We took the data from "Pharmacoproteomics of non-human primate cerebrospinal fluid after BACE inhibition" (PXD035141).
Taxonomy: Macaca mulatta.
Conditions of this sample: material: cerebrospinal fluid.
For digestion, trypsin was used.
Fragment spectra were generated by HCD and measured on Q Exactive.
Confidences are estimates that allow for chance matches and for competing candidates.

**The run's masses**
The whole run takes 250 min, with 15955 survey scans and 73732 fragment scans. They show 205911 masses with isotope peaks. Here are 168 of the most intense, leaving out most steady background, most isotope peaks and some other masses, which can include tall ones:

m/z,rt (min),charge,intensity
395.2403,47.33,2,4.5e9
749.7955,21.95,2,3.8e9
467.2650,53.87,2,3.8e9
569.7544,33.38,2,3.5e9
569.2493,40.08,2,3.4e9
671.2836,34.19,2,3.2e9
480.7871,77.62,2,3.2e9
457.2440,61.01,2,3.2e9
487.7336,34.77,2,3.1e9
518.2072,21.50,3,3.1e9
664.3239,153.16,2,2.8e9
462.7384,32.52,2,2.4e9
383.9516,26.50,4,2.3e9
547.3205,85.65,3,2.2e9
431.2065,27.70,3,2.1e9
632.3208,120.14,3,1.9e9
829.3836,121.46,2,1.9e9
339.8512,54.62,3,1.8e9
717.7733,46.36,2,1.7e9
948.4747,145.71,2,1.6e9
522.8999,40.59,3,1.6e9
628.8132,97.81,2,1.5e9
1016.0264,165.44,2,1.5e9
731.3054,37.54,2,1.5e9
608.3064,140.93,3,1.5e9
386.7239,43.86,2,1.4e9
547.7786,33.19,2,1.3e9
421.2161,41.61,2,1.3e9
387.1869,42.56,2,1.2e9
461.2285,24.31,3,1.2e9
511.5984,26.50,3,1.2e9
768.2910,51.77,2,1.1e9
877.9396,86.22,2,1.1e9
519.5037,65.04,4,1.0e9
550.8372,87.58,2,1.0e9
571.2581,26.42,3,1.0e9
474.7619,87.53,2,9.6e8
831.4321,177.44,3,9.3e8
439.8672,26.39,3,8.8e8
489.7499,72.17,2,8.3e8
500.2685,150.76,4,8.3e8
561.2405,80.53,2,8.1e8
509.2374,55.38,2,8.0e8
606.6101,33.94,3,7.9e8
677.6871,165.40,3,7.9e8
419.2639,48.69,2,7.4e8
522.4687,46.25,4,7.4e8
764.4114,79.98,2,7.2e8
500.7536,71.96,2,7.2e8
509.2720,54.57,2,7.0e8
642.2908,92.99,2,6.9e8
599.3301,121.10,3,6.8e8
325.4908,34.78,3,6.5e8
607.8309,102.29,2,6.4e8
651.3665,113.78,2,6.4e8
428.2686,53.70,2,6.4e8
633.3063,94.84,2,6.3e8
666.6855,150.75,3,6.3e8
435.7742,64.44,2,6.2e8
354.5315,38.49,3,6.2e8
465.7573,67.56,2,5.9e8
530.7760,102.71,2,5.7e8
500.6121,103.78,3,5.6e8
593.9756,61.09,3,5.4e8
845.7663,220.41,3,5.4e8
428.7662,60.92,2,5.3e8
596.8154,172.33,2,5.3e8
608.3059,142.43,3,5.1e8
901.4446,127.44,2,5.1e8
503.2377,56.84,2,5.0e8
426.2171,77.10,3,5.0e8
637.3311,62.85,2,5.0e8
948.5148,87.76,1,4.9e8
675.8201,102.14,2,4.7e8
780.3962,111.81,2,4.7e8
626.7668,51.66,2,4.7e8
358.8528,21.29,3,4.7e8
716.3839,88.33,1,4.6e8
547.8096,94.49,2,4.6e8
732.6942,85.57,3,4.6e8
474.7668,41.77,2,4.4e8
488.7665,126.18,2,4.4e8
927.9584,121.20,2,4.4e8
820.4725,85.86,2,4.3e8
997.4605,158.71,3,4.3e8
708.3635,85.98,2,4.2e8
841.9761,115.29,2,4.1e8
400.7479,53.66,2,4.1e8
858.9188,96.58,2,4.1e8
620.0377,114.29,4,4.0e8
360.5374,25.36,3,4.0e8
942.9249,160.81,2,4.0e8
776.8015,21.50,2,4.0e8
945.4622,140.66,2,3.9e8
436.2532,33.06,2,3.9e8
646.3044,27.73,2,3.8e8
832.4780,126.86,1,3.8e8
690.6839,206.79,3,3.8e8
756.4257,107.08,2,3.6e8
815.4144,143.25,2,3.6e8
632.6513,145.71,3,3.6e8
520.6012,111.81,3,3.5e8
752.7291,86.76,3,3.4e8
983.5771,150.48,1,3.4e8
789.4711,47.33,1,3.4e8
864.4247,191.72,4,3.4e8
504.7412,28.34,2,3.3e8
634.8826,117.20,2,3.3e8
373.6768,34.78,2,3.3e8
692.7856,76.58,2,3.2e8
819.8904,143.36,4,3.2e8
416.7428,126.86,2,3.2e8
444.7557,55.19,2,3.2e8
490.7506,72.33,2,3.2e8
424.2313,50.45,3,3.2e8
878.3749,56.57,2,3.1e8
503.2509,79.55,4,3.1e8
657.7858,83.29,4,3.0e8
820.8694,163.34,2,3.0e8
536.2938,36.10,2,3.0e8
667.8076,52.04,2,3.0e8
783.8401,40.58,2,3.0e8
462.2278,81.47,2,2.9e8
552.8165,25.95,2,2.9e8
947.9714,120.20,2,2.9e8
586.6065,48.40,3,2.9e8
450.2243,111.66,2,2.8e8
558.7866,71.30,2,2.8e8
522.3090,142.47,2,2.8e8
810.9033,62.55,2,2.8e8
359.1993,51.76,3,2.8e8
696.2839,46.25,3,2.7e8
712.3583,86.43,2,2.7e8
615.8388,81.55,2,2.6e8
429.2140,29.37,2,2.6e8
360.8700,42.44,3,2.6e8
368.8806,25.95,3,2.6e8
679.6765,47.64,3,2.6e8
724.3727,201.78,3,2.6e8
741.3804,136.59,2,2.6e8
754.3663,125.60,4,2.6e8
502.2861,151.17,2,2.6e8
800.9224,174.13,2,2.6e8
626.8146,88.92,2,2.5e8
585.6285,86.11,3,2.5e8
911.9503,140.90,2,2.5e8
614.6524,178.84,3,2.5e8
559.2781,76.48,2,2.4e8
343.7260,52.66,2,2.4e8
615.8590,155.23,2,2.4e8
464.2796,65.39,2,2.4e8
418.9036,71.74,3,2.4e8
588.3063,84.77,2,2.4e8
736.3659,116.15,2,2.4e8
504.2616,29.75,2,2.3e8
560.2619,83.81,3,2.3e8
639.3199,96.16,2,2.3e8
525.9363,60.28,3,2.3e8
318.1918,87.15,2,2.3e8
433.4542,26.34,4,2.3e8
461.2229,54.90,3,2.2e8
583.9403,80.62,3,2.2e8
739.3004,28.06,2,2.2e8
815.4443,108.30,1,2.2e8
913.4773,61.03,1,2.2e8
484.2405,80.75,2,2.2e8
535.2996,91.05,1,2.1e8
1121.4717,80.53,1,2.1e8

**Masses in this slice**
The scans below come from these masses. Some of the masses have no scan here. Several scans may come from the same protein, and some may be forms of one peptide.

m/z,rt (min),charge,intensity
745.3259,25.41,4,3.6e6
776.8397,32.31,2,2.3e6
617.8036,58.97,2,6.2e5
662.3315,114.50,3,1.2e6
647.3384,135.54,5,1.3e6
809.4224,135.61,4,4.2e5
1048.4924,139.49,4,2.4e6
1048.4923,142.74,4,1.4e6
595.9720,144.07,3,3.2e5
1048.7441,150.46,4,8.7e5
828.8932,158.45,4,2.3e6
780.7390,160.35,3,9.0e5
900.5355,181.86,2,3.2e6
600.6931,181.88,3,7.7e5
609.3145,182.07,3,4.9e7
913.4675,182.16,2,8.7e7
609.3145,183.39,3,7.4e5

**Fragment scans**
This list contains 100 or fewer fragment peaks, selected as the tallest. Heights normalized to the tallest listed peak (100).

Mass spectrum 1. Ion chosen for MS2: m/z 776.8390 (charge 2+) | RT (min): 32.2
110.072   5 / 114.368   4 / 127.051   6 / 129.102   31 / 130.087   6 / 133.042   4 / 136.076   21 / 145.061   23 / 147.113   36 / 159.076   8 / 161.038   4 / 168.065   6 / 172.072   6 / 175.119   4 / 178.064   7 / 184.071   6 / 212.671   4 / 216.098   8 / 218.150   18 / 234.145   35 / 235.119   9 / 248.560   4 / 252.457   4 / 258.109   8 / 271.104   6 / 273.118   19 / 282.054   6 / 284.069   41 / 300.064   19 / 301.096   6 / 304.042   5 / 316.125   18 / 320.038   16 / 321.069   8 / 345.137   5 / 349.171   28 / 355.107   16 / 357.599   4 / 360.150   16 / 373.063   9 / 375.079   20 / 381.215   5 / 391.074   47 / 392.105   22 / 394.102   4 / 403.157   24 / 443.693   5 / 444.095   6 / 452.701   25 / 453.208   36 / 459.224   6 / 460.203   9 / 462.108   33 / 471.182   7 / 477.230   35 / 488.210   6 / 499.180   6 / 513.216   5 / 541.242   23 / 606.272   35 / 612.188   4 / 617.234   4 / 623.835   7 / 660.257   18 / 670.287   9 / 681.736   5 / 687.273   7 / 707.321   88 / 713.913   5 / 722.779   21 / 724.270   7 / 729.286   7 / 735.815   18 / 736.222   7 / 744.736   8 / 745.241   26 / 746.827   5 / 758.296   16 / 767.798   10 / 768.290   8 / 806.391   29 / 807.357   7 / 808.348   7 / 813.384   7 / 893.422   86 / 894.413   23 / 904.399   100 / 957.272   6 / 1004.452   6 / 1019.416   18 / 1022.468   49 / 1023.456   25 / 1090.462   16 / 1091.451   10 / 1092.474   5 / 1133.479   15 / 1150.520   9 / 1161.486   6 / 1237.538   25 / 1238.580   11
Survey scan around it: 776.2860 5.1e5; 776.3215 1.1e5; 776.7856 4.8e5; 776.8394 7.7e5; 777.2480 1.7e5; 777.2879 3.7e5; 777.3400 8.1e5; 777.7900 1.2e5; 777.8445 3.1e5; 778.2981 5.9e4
Marked peaks: 129.102 (y1-H2O), 130.087 (y1-NH3), 145.061 (b1), 147.113 (y1), 184.071 (b2-H2O), 234.145 (y2), 316.125 (b3), 345.137 (SQE internal), 349.171 (y3), 403.157 (b4), 459.224 (y4-H2O), 460.203 (y4-NH3), 477.230 (y4), 606.272 (y5), 660.257 (b6), 707.321 (y6), 729.286 (b7-H2O), 806.391 (y7), 893.422 (y8), 1004.452 (y9-H2O), 1022.468 (y9), 1150.520 (y10)
Match: [Carbamyl]-TGNSQESVTEQDSK (prob. 0.90)
Protein: IGKC*02 (IGKC, A0AA48P8U3)

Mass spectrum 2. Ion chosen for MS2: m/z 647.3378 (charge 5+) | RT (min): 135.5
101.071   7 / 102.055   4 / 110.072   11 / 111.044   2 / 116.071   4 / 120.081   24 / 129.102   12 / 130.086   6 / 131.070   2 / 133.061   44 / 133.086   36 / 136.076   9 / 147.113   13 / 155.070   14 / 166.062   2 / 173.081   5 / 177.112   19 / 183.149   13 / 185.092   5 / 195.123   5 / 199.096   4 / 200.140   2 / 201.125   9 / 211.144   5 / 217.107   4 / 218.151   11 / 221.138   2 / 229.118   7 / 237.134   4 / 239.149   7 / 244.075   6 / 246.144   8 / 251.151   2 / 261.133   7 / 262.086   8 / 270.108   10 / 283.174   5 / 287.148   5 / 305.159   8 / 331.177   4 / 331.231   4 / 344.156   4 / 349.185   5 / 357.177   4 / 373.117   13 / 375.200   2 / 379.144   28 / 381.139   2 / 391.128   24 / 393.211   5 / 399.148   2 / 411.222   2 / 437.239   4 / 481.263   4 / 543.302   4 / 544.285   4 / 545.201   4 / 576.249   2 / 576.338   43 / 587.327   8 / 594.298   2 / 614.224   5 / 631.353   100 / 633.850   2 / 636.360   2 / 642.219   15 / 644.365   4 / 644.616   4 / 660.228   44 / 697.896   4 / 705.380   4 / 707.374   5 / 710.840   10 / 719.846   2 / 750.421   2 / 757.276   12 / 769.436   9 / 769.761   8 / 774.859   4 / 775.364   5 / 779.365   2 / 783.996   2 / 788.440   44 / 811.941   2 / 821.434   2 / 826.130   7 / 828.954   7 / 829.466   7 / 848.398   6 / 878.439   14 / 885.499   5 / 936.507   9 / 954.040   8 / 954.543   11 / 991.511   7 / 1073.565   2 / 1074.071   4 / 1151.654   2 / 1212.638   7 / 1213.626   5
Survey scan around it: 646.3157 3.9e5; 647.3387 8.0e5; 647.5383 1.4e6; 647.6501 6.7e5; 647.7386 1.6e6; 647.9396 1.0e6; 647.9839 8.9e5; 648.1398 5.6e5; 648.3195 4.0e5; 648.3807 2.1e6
Marked peaks: 102.055 (imm(E)), 110.072 (imm(H)), 129.102 (y1-H2O), 130.086 (y1-NH3), 136.076 (imm(Y)), 147.113 (y1), 200.140 (y2-H2O), 201.125 (y2-NH3), 218.151 (y2), 244.075 (b2-H2O), 262.086 (b2), 270.108 (PGD internal), 331.231 (y3), 373.117 (b3-H2O), 391.128 (b3), 399.148 (EPGD internal), 545.201 (b5), 576.338 (y10(2+)), 633.850 (y11(2+)), 636.360 (y16(3+)), 642.219 (b6-H2O), 660.228 (b6), 697.896 (y12(2+)), 750.421 (y20(3+)), 757.276 (b7), 769.436 (y21(3+)), 788.440 (y22(3+)), 826.130 (y23(3+)), 828.954 (y14(2+)), 885.499 (y15(2+)), 954.040 (y16(2+)), 954.543 (y16(2+) iso1), 1151.654 (y10)
Match: C[Carbamidomethyl]TEPGDPLGGSAAIHLYVKDPARPWNVLAK (prob. 0.99)
Protein: Macrophage colony-stimulating factor 1 receptor (EGK_17019, G7MVL9)

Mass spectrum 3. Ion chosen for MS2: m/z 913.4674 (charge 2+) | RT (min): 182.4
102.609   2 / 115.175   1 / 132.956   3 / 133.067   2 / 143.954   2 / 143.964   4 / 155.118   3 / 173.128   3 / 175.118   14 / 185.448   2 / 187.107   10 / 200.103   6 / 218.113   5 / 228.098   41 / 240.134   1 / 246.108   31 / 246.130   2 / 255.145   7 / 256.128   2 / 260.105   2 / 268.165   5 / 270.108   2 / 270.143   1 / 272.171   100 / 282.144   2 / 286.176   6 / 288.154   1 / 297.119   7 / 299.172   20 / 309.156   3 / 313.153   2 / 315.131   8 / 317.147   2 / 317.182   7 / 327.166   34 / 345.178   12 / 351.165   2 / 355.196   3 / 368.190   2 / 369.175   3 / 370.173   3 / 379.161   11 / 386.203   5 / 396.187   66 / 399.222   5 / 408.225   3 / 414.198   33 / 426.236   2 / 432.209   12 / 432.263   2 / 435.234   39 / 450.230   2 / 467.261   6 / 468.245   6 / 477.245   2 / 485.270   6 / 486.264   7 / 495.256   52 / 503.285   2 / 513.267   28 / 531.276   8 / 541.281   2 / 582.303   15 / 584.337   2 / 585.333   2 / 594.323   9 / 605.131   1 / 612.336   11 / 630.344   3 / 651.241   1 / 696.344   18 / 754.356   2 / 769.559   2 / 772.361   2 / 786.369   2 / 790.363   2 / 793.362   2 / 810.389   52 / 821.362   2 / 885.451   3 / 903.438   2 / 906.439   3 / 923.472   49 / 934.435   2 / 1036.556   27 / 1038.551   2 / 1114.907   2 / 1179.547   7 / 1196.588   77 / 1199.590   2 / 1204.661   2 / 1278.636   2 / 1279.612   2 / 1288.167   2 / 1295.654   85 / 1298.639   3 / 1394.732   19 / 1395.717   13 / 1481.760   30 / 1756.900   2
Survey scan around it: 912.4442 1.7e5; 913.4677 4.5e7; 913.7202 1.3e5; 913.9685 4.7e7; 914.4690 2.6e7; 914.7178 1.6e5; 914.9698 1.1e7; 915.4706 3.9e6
Marked peaks: 175.118 (y1), 187.107 (VS internal), 218.113 (a3), 228.098 (b3-H2O), 246.108 (b3), 255.145 (y2-NH3), 260.105 (VC[Carbamidomethyl] internal), 268.165 (VSV-H2O internal), 270.143 (TVS-H2O internal), 272.171 (y2), 286.176 (VSV internal), 288.154 (TVS internal), 317.182 (a4), 327.166 (b4-H2O), 345.178 (b4), 414.198 (b5-H2O), 432.209 (b5), 435.234 (y3), 503.285 (a6), 513.267 (b6-H2O), 531.276 (b6), 582.303 (y4), 612.336 (b7-H2O), 630.344 (b7), 696.344 (y5), 772.361 (b8-H2O), 793.362 (y6-NH3), 810.389 (y6), 885.451 (b9-H2O), 906.439 (y7-NH3), 923.472 (y7), 1036.556 (y8), 1196.588 (y9), 1278.636 (y10-NH3), 1295.654 (y10), 1394.732 (y11), 1481.760 (y12)
Match: SGTVSVVC[Carbamidomethyl]LLNNFYPR (prob. 0.99)
Protein: IGKC*02 (IGKC, A0AA48P8U3)

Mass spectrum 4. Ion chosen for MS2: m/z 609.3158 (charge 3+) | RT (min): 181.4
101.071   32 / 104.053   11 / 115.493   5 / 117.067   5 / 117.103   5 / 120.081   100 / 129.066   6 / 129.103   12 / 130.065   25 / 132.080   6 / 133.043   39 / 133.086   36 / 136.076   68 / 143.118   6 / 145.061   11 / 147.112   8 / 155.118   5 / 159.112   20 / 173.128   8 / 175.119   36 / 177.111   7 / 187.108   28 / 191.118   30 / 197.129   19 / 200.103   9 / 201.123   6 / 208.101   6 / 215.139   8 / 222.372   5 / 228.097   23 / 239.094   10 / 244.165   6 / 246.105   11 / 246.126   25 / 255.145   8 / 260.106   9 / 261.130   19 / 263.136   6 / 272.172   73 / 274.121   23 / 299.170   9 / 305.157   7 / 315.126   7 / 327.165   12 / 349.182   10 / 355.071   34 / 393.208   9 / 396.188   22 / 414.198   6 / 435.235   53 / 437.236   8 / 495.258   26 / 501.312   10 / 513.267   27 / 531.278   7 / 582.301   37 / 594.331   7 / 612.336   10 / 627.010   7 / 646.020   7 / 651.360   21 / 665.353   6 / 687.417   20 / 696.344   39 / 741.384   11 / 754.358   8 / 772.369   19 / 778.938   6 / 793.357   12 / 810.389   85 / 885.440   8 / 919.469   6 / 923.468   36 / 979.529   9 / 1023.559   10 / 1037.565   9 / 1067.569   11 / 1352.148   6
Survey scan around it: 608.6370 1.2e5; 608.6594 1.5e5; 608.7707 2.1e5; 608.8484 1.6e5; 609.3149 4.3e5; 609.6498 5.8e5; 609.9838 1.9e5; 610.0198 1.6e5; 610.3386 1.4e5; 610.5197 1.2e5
Same neutral mass as scan 3, in a different charge state. The peaks in common include scan 3's b6, y1, y2, y3, y4, y5, y6 and y7.
Marked peaks: 117.067 (a2), 120.081 (imm(F)), 133.043 (imm(C(cam))), 136.076 (imm(Y)), 145.061 (b2), 159.112 (VS-CO internal), 173.128 (TV-CO internal), 175.119 (y1), 187.108 (VS internal), 201.123 (TV internal), 228.097 (b3-H2O), 246.105 (b3), 246.126 (C[Carbamidomethyl]L-CO internal), 255.145 (y2-NH3), 260.106 (VC[Carbamidomethyl] internal), 272.172 (y2), 274.121 (C[Carbamidomethyl]L internal), 327.165 (b4-H2O), 414.198 (b5-H2O), 435.235 (y3), 513.267 (b6-H2O), 531.278 (b6), 582.301 (y4), 612.336 (b7-H2O), 696.344 (y5), 741.384 (y12(2+)), 772.369 (b8-H2O), 793.357 (y6-NH3), 810.389 (y6), 923.468 (y7)
Match: SGTVSVVC[Carbamidomethyl]LLNNFYPR (prob. 0.99)
Protein: IGKC*02 (IGKC, A0AA48P8U3)

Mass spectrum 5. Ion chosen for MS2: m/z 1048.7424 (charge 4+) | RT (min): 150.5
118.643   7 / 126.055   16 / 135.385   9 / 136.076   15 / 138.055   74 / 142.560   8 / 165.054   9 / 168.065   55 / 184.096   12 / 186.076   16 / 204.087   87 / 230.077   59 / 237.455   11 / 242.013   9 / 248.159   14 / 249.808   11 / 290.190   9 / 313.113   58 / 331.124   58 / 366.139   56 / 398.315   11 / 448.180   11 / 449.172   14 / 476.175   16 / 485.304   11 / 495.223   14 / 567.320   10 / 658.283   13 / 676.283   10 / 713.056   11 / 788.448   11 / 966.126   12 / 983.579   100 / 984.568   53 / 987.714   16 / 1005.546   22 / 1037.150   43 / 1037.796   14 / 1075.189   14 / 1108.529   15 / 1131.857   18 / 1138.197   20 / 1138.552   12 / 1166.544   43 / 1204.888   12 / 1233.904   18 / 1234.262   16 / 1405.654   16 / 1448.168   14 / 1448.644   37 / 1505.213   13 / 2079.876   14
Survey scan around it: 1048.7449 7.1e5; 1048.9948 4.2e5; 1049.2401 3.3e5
Marked peaks: 136.076 (imm(Y)), 230.077 (b2), 248.159 (y2), 313.113 (b3-H2O), 331.124 (b3), 476.175 (b4-H2O), 676.283 (b6-H2O), 788.448 (y8), 1037.150 (y28(3+)), 1108.529 (y30(3+)), 1166.544 (y32(3+)), 1448.168 (y26(2+))
Match: DNTYSLSSTLTLSSTDYQSHNVYAC[Carbamidomethyl]EVTHQGLSSPVTK with an M+1 precursor (prob. 0.55) or something unlisted (prob. 0.45)
Protein: IGKC*02 (IGKC, A0AA48P8U3), if the peptide is right

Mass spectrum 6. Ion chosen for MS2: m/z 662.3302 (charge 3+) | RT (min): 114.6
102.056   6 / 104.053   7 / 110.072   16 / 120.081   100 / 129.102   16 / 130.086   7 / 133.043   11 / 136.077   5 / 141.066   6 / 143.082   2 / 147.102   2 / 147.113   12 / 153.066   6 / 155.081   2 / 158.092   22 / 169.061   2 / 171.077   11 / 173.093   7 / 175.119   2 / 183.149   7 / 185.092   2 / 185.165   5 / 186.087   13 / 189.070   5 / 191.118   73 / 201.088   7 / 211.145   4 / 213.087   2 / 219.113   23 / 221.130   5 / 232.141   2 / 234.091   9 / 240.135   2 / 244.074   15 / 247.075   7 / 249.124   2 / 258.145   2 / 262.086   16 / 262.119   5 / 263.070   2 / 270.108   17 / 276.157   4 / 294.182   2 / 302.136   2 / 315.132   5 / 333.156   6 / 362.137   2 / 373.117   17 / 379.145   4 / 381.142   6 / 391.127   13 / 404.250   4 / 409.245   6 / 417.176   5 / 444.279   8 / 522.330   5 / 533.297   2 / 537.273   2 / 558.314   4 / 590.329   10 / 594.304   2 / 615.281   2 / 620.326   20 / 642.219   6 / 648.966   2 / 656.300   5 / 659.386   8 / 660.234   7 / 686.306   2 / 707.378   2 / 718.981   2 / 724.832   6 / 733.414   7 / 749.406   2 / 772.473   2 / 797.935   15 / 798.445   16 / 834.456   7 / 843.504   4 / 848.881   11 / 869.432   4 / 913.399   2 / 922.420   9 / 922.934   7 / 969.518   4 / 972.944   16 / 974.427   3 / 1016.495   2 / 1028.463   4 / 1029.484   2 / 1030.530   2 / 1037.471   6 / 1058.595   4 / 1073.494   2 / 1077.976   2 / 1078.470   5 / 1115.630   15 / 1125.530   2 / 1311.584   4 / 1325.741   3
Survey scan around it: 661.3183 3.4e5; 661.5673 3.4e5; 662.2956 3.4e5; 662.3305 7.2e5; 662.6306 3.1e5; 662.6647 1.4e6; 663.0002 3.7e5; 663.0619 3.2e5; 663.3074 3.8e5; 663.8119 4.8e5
Against scan 2, this peptide measures about 1247.68 Da lighter. Recurring here: that scan's b2, b3, b6 and y1.
Marked peaks: 102.056 (imm(E)), 110.072 (imm(H)), 129.102 (y1-H2O), 130.086 (y1-NH3), 133.043 (a1), 136.077 (imm(Y)), 147.113 (y1), 234.091 (a2), 244.074 (b2-H2O), 262.086 (b2), 270.108 (PGD internal), 373.117 (b3-H2O), 391.127 (b3), 409.245 (y3), 522.330 (y4), 558.314 (y11(2+)), 642.219 (b6-H2O), 659.386 (y5), 660.234 (b6), 749.406 (y15(2+)), 772.473 (y6), 797.935 (y16(2+)), 843.504 (y7), 1058.595 (y10), 1115.630 (y11), 1325.741 (y13)
Match: C[Carbamidomethyl]TEPGDPLGGSAAIHLYVK (prob. 0.99)
Protein: Macrophage colony-stimulating factor 1 receptor (EGK_17019, G7MVL9)

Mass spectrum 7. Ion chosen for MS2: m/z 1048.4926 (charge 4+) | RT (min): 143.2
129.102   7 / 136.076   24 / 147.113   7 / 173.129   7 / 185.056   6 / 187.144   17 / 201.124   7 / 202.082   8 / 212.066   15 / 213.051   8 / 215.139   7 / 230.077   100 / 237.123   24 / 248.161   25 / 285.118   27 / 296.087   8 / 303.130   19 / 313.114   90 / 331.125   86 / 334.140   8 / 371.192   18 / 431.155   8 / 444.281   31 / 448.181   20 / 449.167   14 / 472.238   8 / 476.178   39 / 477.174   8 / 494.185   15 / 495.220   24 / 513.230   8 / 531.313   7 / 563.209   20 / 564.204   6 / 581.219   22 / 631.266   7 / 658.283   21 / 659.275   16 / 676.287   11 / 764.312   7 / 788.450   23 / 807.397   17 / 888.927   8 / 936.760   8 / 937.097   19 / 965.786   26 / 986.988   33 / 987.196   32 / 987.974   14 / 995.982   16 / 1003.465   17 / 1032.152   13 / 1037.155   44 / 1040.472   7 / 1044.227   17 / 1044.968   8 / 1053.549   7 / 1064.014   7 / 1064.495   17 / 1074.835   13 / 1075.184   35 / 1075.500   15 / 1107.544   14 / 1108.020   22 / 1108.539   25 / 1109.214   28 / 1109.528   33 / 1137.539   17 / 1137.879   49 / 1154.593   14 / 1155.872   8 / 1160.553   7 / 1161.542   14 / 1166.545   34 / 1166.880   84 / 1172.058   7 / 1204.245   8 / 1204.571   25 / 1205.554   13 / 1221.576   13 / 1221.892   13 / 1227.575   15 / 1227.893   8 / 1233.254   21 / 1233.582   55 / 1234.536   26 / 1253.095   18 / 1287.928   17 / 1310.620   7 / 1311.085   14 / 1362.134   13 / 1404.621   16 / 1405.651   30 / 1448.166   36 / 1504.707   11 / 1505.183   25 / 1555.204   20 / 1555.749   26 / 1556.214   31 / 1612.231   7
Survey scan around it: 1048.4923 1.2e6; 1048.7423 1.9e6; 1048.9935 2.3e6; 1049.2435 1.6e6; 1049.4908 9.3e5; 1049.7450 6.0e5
Marked peaks: 129.102 (y1-H2O), 136.076 (imm(Y)), 147.113 (y1), 173.129 (SL-CO internal), 187.144 (TL-CO internal), 201.124 (SL internal), 202.082 (a2), 212.066 (b2-H2O), 213.051 (b2-NH3), 215.139 (TL internal), 230.077 (b2), 248.161 (y2), 303.130 (a3), 313.114 (b3-H2O), 331.125 (b3), 371.192 (SSPV internal), 444.281 (y4), 476.178 (b4-H2O), 494.185 (b4), 531.313 (y5), 563.209 (b5-H2O), 581.219 (b5), 676.287 (b6-H2O), 764.312 (b7-NH3), 788.450 (y8), 807.397 (y15(2+)), 888.927 (y16(2+)), 936.760 (y25(3+)), 937.097 (y25(3+) iso1), 965.786 (y26(3+)), 986.988 (y18-NH3(2+)), 1003.465 (y27(3+)), 1037.155 (y28(3+)), 1044.227 (precursor-NH3(4+)), 1053.549 (y10), 1064.014 (y19(2+)), 1064.495 (b10-H2O), 1074.835 (y29(3+)), 1107.544 (y20(2+)), 1108.539 (y30(3+)), 1137.539 (y31(3+)), 1137.879 (y31(3+) iso1), 1166.545 (y32(3+)), 1166.880 (y32(3+) iso1), 1204.245 (y33(3+)), 1204.571 (y33(3+) iso1), 1233.254 (y34(3+)), 1233.582 (y34(3+) iso1), 1253.095 (y22(2+)), 1310.620 (y23(2+)), 1404.621 (y25(2+)), 1448.166 (y26(2+)), 1504.707 (y27(2+)), 1555.204 (y28(2+))
Match: DNTYSLSSTLTLSSTDYQSHNVYAC[Carbamidomethyl]EVTHQGLSSPVTK (prob. 0.99)
Protein: IGKC*02 (IGKC, A0AA48P8U3)

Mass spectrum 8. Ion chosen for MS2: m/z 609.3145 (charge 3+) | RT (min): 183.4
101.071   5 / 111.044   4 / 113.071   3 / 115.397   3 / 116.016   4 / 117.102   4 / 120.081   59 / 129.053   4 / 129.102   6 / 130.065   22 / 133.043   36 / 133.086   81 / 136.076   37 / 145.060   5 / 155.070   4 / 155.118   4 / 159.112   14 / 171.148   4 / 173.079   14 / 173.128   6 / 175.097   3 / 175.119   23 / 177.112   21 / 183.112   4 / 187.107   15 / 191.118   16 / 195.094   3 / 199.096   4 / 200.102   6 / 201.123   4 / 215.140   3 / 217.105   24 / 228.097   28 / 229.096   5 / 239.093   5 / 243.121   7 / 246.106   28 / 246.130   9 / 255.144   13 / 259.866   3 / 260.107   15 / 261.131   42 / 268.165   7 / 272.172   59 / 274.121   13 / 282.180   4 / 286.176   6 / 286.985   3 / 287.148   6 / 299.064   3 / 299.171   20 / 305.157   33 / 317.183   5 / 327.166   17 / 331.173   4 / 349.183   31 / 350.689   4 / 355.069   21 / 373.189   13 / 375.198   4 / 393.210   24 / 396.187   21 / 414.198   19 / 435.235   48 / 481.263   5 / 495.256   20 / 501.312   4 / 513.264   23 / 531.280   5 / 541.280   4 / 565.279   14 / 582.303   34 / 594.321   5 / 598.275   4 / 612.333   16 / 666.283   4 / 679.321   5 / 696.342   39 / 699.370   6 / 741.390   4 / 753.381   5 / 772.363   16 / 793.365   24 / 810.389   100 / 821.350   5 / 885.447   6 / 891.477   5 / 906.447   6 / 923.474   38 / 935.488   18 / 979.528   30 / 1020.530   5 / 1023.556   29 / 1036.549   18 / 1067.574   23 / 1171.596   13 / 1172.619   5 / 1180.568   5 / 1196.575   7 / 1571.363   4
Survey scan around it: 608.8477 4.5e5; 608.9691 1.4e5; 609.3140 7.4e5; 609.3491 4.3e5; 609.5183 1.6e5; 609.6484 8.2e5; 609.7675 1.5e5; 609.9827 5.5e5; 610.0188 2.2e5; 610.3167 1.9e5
The same neutral mass as scan 3, in a different charge state. The peaks in common include scan 3's y2, y3, y4, y5, y6, y7, y8 and y9.
Marked peaks: 120.081 (imm(F)), 133.043 (imm(C(cam))), 136.076 (imm(Y)), 145.060 (b2), 159.112 (VS-CO internal), 173.128 (TV-CO internal), 175.119 (y1), 183.112 (TV-H2O internal), 187.107 (VS internal), 201.123 (TV internal), 228.097 (b3-H2O), 246.106 (b3), 255.144 (y2-NH3), 260.107 (VC[Carbamidomethyl] internal), 268.165 (VSV-H2O internal), 272.172 (y2), 274.121 (C[Carbamidomethyl]L internal), 286.176 (VSV internal), 327.166 (b4-H2O), 373.189 (VC[Carbamidomethyl]L internal), 414.198 (b5-H2O), 435.235 (y3), 513.264 (b6-H2O), 531.280 (b6), 565.279 (y4-NH3), 582.303 (y4), 612.333 (b7-H2O), 679.321 (y5-NH3), 696.342 (y5), 741.390 (y12(2+)), 772.363 (b8-H2O), 793.365 (y6-NH3), 810.389 (y6), 885.447 (b9-H2O), 906.447 (y7-NH3), 923.474 (y7), 1036.549 (y8), 1196.575 (y9)
Match: SGTVSVVC[Carbamidomethyl]LLNNFYPR (prob. 0.99)
Protein: IGKC*02 (IGKC, A0AA48P8U3)

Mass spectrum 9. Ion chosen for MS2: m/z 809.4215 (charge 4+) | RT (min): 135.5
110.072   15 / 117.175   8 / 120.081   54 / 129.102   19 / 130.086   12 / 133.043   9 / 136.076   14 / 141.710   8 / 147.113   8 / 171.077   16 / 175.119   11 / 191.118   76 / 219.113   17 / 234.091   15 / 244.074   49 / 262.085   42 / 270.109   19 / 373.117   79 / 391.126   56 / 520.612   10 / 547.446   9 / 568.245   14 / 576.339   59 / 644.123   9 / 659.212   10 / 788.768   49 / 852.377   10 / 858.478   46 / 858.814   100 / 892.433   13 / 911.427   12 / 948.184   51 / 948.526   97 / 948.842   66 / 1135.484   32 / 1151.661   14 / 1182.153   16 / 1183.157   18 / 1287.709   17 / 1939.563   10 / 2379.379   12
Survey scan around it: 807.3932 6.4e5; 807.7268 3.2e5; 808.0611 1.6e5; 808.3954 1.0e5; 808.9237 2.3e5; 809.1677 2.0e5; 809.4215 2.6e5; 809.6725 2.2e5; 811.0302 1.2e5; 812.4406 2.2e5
Marked peaks: 110.072 (imm(H)), 129.102 (y1-H2O), 130.086 (y1-NH3), 133.043 (a1), 136.076 (imm(Y)), 147.113 (y1), 234.091 (a2), 244.074 (b2-H2O), 262.085 (b2), 270.109 (PGD internal), 373.117 (b3-H2O), 391.126 (b3), 576.339 (y10(2+)), 858.478 (y24(3+)), 858.814 (y24(3+) iso1), 948.184 (y27(3+)), 948.526 (y27(3+) iso1), 1151.661 (y10), 1182.153 (y22(2+))
Match: C[Carbamidomethyl]TEPGDPLGGSAAIHLYVKDPARPWNVLAK with an M+2 precursor (prob. 0.60) or something unlisted (prob. 0.40)
Protein: Macrophage colony-stimulating factor 1 receptor (EGK_17019, G7MVL9), if the peptide is right

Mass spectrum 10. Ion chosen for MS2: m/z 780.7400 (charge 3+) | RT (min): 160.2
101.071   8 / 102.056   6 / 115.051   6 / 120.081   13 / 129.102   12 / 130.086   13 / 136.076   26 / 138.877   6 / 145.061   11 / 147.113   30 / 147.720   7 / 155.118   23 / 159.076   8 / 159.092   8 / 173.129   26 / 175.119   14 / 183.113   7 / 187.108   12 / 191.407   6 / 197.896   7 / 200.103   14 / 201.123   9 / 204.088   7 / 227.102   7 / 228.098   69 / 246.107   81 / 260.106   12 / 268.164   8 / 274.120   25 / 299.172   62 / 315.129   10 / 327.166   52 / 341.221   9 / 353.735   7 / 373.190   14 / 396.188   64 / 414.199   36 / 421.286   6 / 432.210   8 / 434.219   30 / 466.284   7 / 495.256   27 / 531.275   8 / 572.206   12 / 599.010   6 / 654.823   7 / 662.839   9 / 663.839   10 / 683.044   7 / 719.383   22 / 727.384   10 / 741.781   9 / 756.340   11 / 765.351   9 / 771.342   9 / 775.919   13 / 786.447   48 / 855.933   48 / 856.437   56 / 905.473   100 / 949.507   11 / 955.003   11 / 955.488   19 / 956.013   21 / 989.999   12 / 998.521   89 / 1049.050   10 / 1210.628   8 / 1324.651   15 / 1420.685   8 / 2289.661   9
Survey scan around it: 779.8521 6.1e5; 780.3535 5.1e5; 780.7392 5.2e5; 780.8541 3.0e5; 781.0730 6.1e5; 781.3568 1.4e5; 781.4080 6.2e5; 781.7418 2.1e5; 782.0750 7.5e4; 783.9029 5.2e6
Relative to scan 4, this peptide measures about 514.27 Da heavier. The peaks in common include scan 4's b2, b3 and b6. Moved by the same mass, divided by the ion's charge: scan 4's y2 to 786.447 (y7 here), y3 to 949.507 (y8 here), y5 to 1210.628 (y10 here), y6 to 1324.651 (y11 here), y12(2+) to 998.521 (y17(2+) here).
Marked peaks: 102.056 (imm(E)), 120.081 (imm(F)), 129.102 (y1-H2O), 130.086 (y1-NH3), 136.076 (imm(Y)), 145.061 (b2), 147.113 (y1), 159.076 (GT internal), 173.129 (TV-CO internal), 183.113 (TV-H2O internal), 187.108 (VS internal), 201.123 (TV internal), 228.098 (b3-H2O), 246.107 (b3), 260.106 (VC[Carbamidomethyl] internal), 274.120 (C[Carbamidomethyl]L internal), 327.166 (b4-H2O), 341.221 (LLN internal), 373.190 (VC[Carbamidomethyl]L internal), 414.199 (b5-H2O), 432.210 (b5), 531.275 (b6), 662.839 (y11(2+)), 719.383 (y12(2+)), 775.919 (y13(2+)), 786.447 (y7), 855.933 (y14(2+)), 856.437 (y14(2+) iso1), 905.473 (y15(2+)), 949.507 (y8), 955.003 (y16(2+)), 989.999 (y17-NH3(2+)), 998.521 (y17(2+)), 1210.628 (y10), 1324.651 (y11)
Match: SGTVSVVC[Carbamidomethyl]LLNNFYPREASVK (prob. 0.99)
Protein: IGKC*02 (IGKC, A0AA48P8U3)

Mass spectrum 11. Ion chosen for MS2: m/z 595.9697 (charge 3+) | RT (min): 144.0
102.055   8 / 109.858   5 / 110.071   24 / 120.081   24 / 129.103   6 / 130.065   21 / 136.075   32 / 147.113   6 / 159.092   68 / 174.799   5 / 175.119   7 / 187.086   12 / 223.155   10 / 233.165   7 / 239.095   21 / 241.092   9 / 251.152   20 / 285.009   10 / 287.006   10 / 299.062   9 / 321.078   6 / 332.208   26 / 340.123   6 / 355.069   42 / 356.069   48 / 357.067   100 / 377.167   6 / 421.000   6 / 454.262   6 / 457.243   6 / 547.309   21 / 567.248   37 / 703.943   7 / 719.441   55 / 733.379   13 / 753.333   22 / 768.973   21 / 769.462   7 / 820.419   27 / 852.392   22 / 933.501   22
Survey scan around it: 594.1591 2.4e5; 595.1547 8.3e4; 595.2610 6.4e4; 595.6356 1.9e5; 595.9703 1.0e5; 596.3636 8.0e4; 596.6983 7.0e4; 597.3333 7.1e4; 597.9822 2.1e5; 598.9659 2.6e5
Marked peaks: 102.055 (imm(E)), 110.071 (imm(H)), 129.103 (y1-H2O), 147.113 (y1), 159.092 (imm(W)), 340.123 (b3), 377.167 (b6(2+)), 547.309 (y5), 567.248 (b5), 733.379 (y6), 753.333 (b6), 820.419 (y7), 852.392 (b7), 933.501 (y8)
Match: SHDQVWVLSWGTLEK with an M+1 precursor (prob. 0.99)
Protein: Follistatin-related protein 5 (FSTL5, H9FXB0)

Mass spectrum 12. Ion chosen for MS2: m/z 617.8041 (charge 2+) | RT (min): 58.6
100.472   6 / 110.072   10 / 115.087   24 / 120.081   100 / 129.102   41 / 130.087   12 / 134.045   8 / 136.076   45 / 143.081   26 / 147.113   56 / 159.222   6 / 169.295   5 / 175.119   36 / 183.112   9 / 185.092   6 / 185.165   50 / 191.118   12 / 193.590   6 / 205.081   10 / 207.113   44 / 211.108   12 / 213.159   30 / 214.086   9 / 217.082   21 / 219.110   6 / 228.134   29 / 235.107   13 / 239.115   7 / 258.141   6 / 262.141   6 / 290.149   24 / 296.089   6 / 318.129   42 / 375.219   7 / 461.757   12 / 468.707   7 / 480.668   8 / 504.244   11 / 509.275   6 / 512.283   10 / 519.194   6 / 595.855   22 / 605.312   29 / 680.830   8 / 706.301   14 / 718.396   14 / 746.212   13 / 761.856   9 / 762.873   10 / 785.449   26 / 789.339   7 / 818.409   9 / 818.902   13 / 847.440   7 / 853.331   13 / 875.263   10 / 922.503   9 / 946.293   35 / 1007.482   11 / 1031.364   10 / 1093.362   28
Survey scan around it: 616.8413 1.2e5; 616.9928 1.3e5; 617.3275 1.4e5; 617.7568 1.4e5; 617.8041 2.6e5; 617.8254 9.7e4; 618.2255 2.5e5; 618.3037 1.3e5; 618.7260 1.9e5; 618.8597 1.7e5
Marked peaks: 129.102 (y1-H2O), 130.087 (y1-NH3), 147.113 (y1), 211.108 (b2-NH3), 228.134 (b2), 258.141 (y2-H2O), 375.219 (y3), 504.244 (y8(2+)), 605.312 (y5), 718.396 (y6), 847.440 (y7), 1007.482 (y8)
Match: LNC[Carbamidomethyl]EITEVEK (prob. 0.99)
Protein: Follistatin-related protein 5 (FSTL5, H9FXB0)

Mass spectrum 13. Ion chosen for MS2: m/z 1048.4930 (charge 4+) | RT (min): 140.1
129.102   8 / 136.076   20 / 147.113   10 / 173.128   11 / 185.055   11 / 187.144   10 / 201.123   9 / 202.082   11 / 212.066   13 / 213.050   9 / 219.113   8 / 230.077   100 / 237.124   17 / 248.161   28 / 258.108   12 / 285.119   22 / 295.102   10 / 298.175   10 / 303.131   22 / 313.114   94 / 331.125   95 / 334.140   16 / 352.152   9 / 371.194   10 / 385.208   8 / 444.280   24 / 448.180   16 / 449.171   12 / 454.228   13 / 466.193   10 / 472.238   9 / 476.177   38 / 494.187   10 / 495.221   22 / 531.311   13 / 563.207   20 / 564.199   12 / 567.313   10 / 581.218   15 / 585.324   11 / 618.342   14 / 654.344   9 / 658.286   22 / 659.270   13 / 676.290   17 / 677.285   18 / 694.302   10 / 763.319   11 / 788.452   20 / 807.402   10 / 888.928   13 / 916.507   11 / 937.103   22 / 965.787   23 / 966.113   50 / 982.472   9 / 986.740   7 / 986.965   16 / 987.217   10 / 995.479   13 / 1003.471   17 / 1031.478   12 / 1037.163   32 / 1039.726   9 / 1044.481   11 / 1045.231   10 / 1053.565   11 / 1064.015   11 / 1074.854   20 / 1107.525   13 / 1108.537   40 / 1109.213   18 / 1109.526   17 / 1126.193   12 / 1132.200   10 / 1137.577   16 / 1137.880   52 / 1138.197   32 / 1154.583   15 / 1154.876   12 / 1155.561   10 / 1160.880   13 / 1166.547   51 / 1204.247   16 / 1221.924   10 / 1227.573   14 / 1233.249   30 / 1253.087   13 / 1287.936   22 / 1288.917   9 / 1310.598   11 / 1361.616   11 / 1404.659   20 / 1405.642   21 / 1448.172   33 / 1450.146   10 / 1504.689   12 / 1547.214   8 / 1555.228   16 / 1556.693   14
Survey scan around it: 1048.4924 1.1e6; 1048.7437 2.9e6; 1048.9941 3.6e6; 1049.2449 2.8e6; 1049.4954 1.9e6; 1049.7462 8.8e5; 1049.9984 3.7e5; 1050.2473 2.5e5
The same precursor as scan 7, but 3 min earlier. Shared peaks include that scan's y27(3+), y28(2+), y28(3+), y29(3+), y30(3+), y32(3+), y33(3+) and y34(3+).
Marked peaks: 129.102 (y1-H2O), 136.076 (imm(Y)), 147.113 (y1), 173.128 (SL-CO internal), 201.123 (SL internal), 202.082 (a2), 212.066 (b2-H2O), 213.050 (b2-NH3), 230.077 (b2), 248.161 (y2), 298.175 (PVT internal), 303.131 (a3), 313.114 (b3-H2O), 331.125 (b3), 334.140 (TYS-H2O internal), 352.152 (TYS internal), 371.194 (SSPV internal), 385.208 (LSSP internal), 444.280 (y4), 466.193 (a4), 476.177 (b4-H2O), 494.187 (b4), 531.311 (y5), 563.207 (b5-H2O), 564.199 (b5-NH3), 581.218 (b5), 618.342 (y6), 676.290 (b6-H2O), 677.285 (b6-NH3), 694.302 (b6), 763.319 (b7-H2O), 788.452 (y8), 807.402 (y15(2+)), 888.928 (y16(2+)), 916.507 (y9), 965.787 (y26(3+)), 966.113 (y26(3+) iso1), 986.965 (y18-NH3(2+)), 995.479 (y18(2+)), 1003.471 (y27(3+)), 1037.163 (y28(3+)), 1053.565 (y10), 1064.015 (y19(2+)), 1074.854 (y29(3+)), 1107.525 (y20(2+)), 1108.537 (y30(3+)), 1137.577 (y11-NH3), 1166.547 (y32(3+)), 1204.247 (y33(3+)), 1233.249 (y34(3+)), 1253.087 (y22(2+)), 1310.598 (y23(2+)), 1404.659 (y25(2+)), 1448.172 (y26(2+)), 1504.689 (y27(2+)), 1555.228 (y28(2+))
Match: DNTYSLSSTLTLSSTDYQSHNVYAC[Carbamidomethyl]EVTHQGLSSPVTK (prob. 0.99)
Protein: IGKC*02 (IGKC, A0AA48P8U3)

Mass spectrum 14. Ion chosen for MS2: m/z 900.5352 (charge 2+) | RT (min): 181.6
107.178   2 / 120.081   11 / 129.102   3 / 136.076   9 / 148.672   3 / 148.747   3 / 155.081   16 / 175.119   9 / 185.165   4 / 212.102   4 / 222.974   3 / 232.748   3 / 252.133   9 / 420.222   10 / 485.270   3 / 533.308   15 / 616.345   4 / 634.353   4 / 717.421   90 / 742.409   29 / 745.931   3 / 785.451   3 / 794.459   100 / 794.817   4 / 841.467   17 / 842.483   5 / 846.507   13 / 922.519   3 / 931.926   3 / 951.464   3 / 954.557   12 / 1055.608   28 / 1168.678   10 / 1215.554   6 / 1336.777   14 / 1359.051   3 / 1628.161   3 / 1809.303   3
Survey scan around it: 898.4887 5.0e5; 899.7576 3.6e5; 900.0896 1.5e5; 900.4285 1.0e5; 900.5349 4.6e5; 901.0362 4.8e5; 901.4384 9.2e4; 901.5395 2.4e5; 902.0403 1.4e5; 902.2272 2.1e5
Marked peaks: 155.081 (PG internal), 175.119 (y1), 185.165 (a2), 252.133 (PGP internal), 420.222 (PGPPA internal), 533.308 (PGPPAL internal), 717.421 (y13(2+)), 742.409 (y6), 745.931 (y14(2+)), 785.451 (y15-H2O(2+)), 794.459 (y15(2+)), 842.483 (y16-NH3(2+)), 846.507 (b9), 954.557 (y8), 1055.608 (y9), 1336.777 (y12)
Match: VIPGPPALTLVPEELVR (prob. 0.99)
Protein: Macrophage colony-stimulating factor 1 receptor (EGK_17019, G7MVL9)

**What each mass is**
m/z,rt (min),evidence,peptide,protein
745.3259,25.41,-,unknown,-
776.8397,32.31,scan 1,[Carbamyl]-TGNSQESVTEQDSK,IGKC
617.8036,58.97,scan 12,LNC[Carbamidomethyl]EITEVEK,FSTL5
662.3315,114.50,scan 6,C[Carbamidomethyl]TEPGDPLGGSAAIHLYVK,Macrophage colony-stimulating factor 1 receptor (G7MVL9)
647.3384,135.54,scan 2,C[Carbamidomethyl]TEPGDPLGGSAAIHLYVKDPARPWNVLAK,Macrophage colony-stimulating factor 1 receptor (G7MVL9)
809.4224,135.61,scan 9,C[Carbamidomethyl]TEPGDPLGGSAAIHLYVKDPARPWNVLAK with an M+2 precursor (uncertain),"Macrophage colony-stimulating factor 1 receptor (G7MVL9), if the peptide is right"
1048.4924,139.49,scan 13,DNTYSLSSTLTLSSTDYQSHNVYAC[Carbamidomethyl]EVTHQGLSSPVTK,IGKC
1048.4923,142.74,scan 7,DNTYSLSSTLTLSSTDYQSHNVYAC[Carbamidomethyl]EVTHQGLSSPVTK,IGKC
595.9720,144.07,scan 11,SHDQVWVLSWGTLEK with an M+1 precursor,FSTL5
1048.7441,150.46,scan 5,DNTYSLSSTLTLSSTDYQSHNVYAC[Carbamidomethyl]EVTHQGLSSPVTK with an M+1 precursor (uncertain),"IGKC, if the peptide is right"
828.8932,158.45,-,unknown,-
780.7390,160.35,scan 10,SGTVSVVC[Carbamidomethyl]LLNNFYPREASVK,IGKC
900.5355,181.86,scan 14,VIPGPPALTLVPEELVR,Macrophage colony-stimulating factor 1 receptor (G7MVL9)
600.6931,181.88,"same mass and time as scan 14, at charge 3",VIPGPPALTLVPEELVR,Macrophage colony-stimulating factor 1 receptor (G7MVL9)
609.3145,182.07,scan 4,SGTVSVVC[Carbamidomethyl]LLNNFYPR,IGKC
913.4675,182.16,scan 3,SGTVSVVC[Carbamidomethyl]LLNNFYPR,IGKC
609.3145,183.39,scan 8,SGTVSVVC[Carbamidomethyl]LLNNFYPR,IGKC

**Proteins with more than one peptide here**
- Scans 1, 3, 4, 7, 8, 10 and 13: 4 peptides of IGKC*02 (IGKC, A0AA48P8U3). These scans cover residues 19-39 and 48-99 of its 106 residues. Scan 5 may belong here too.
- Scans 2, 6 and 14: 3 peptides of Macrophage colony-stimulating factor 1 receptor (EGK_17019, G7MVL9). These scans cover residues 163-192 and 372-388 of its 1150 residues. Scan 9 may belong here too.
- Scans 11 and 12: 2 peptides of Follistatin-related protein 5 (FSTL5, H9FXB0). These scans cover residues 552-566 and 828-837 of its 847 residues.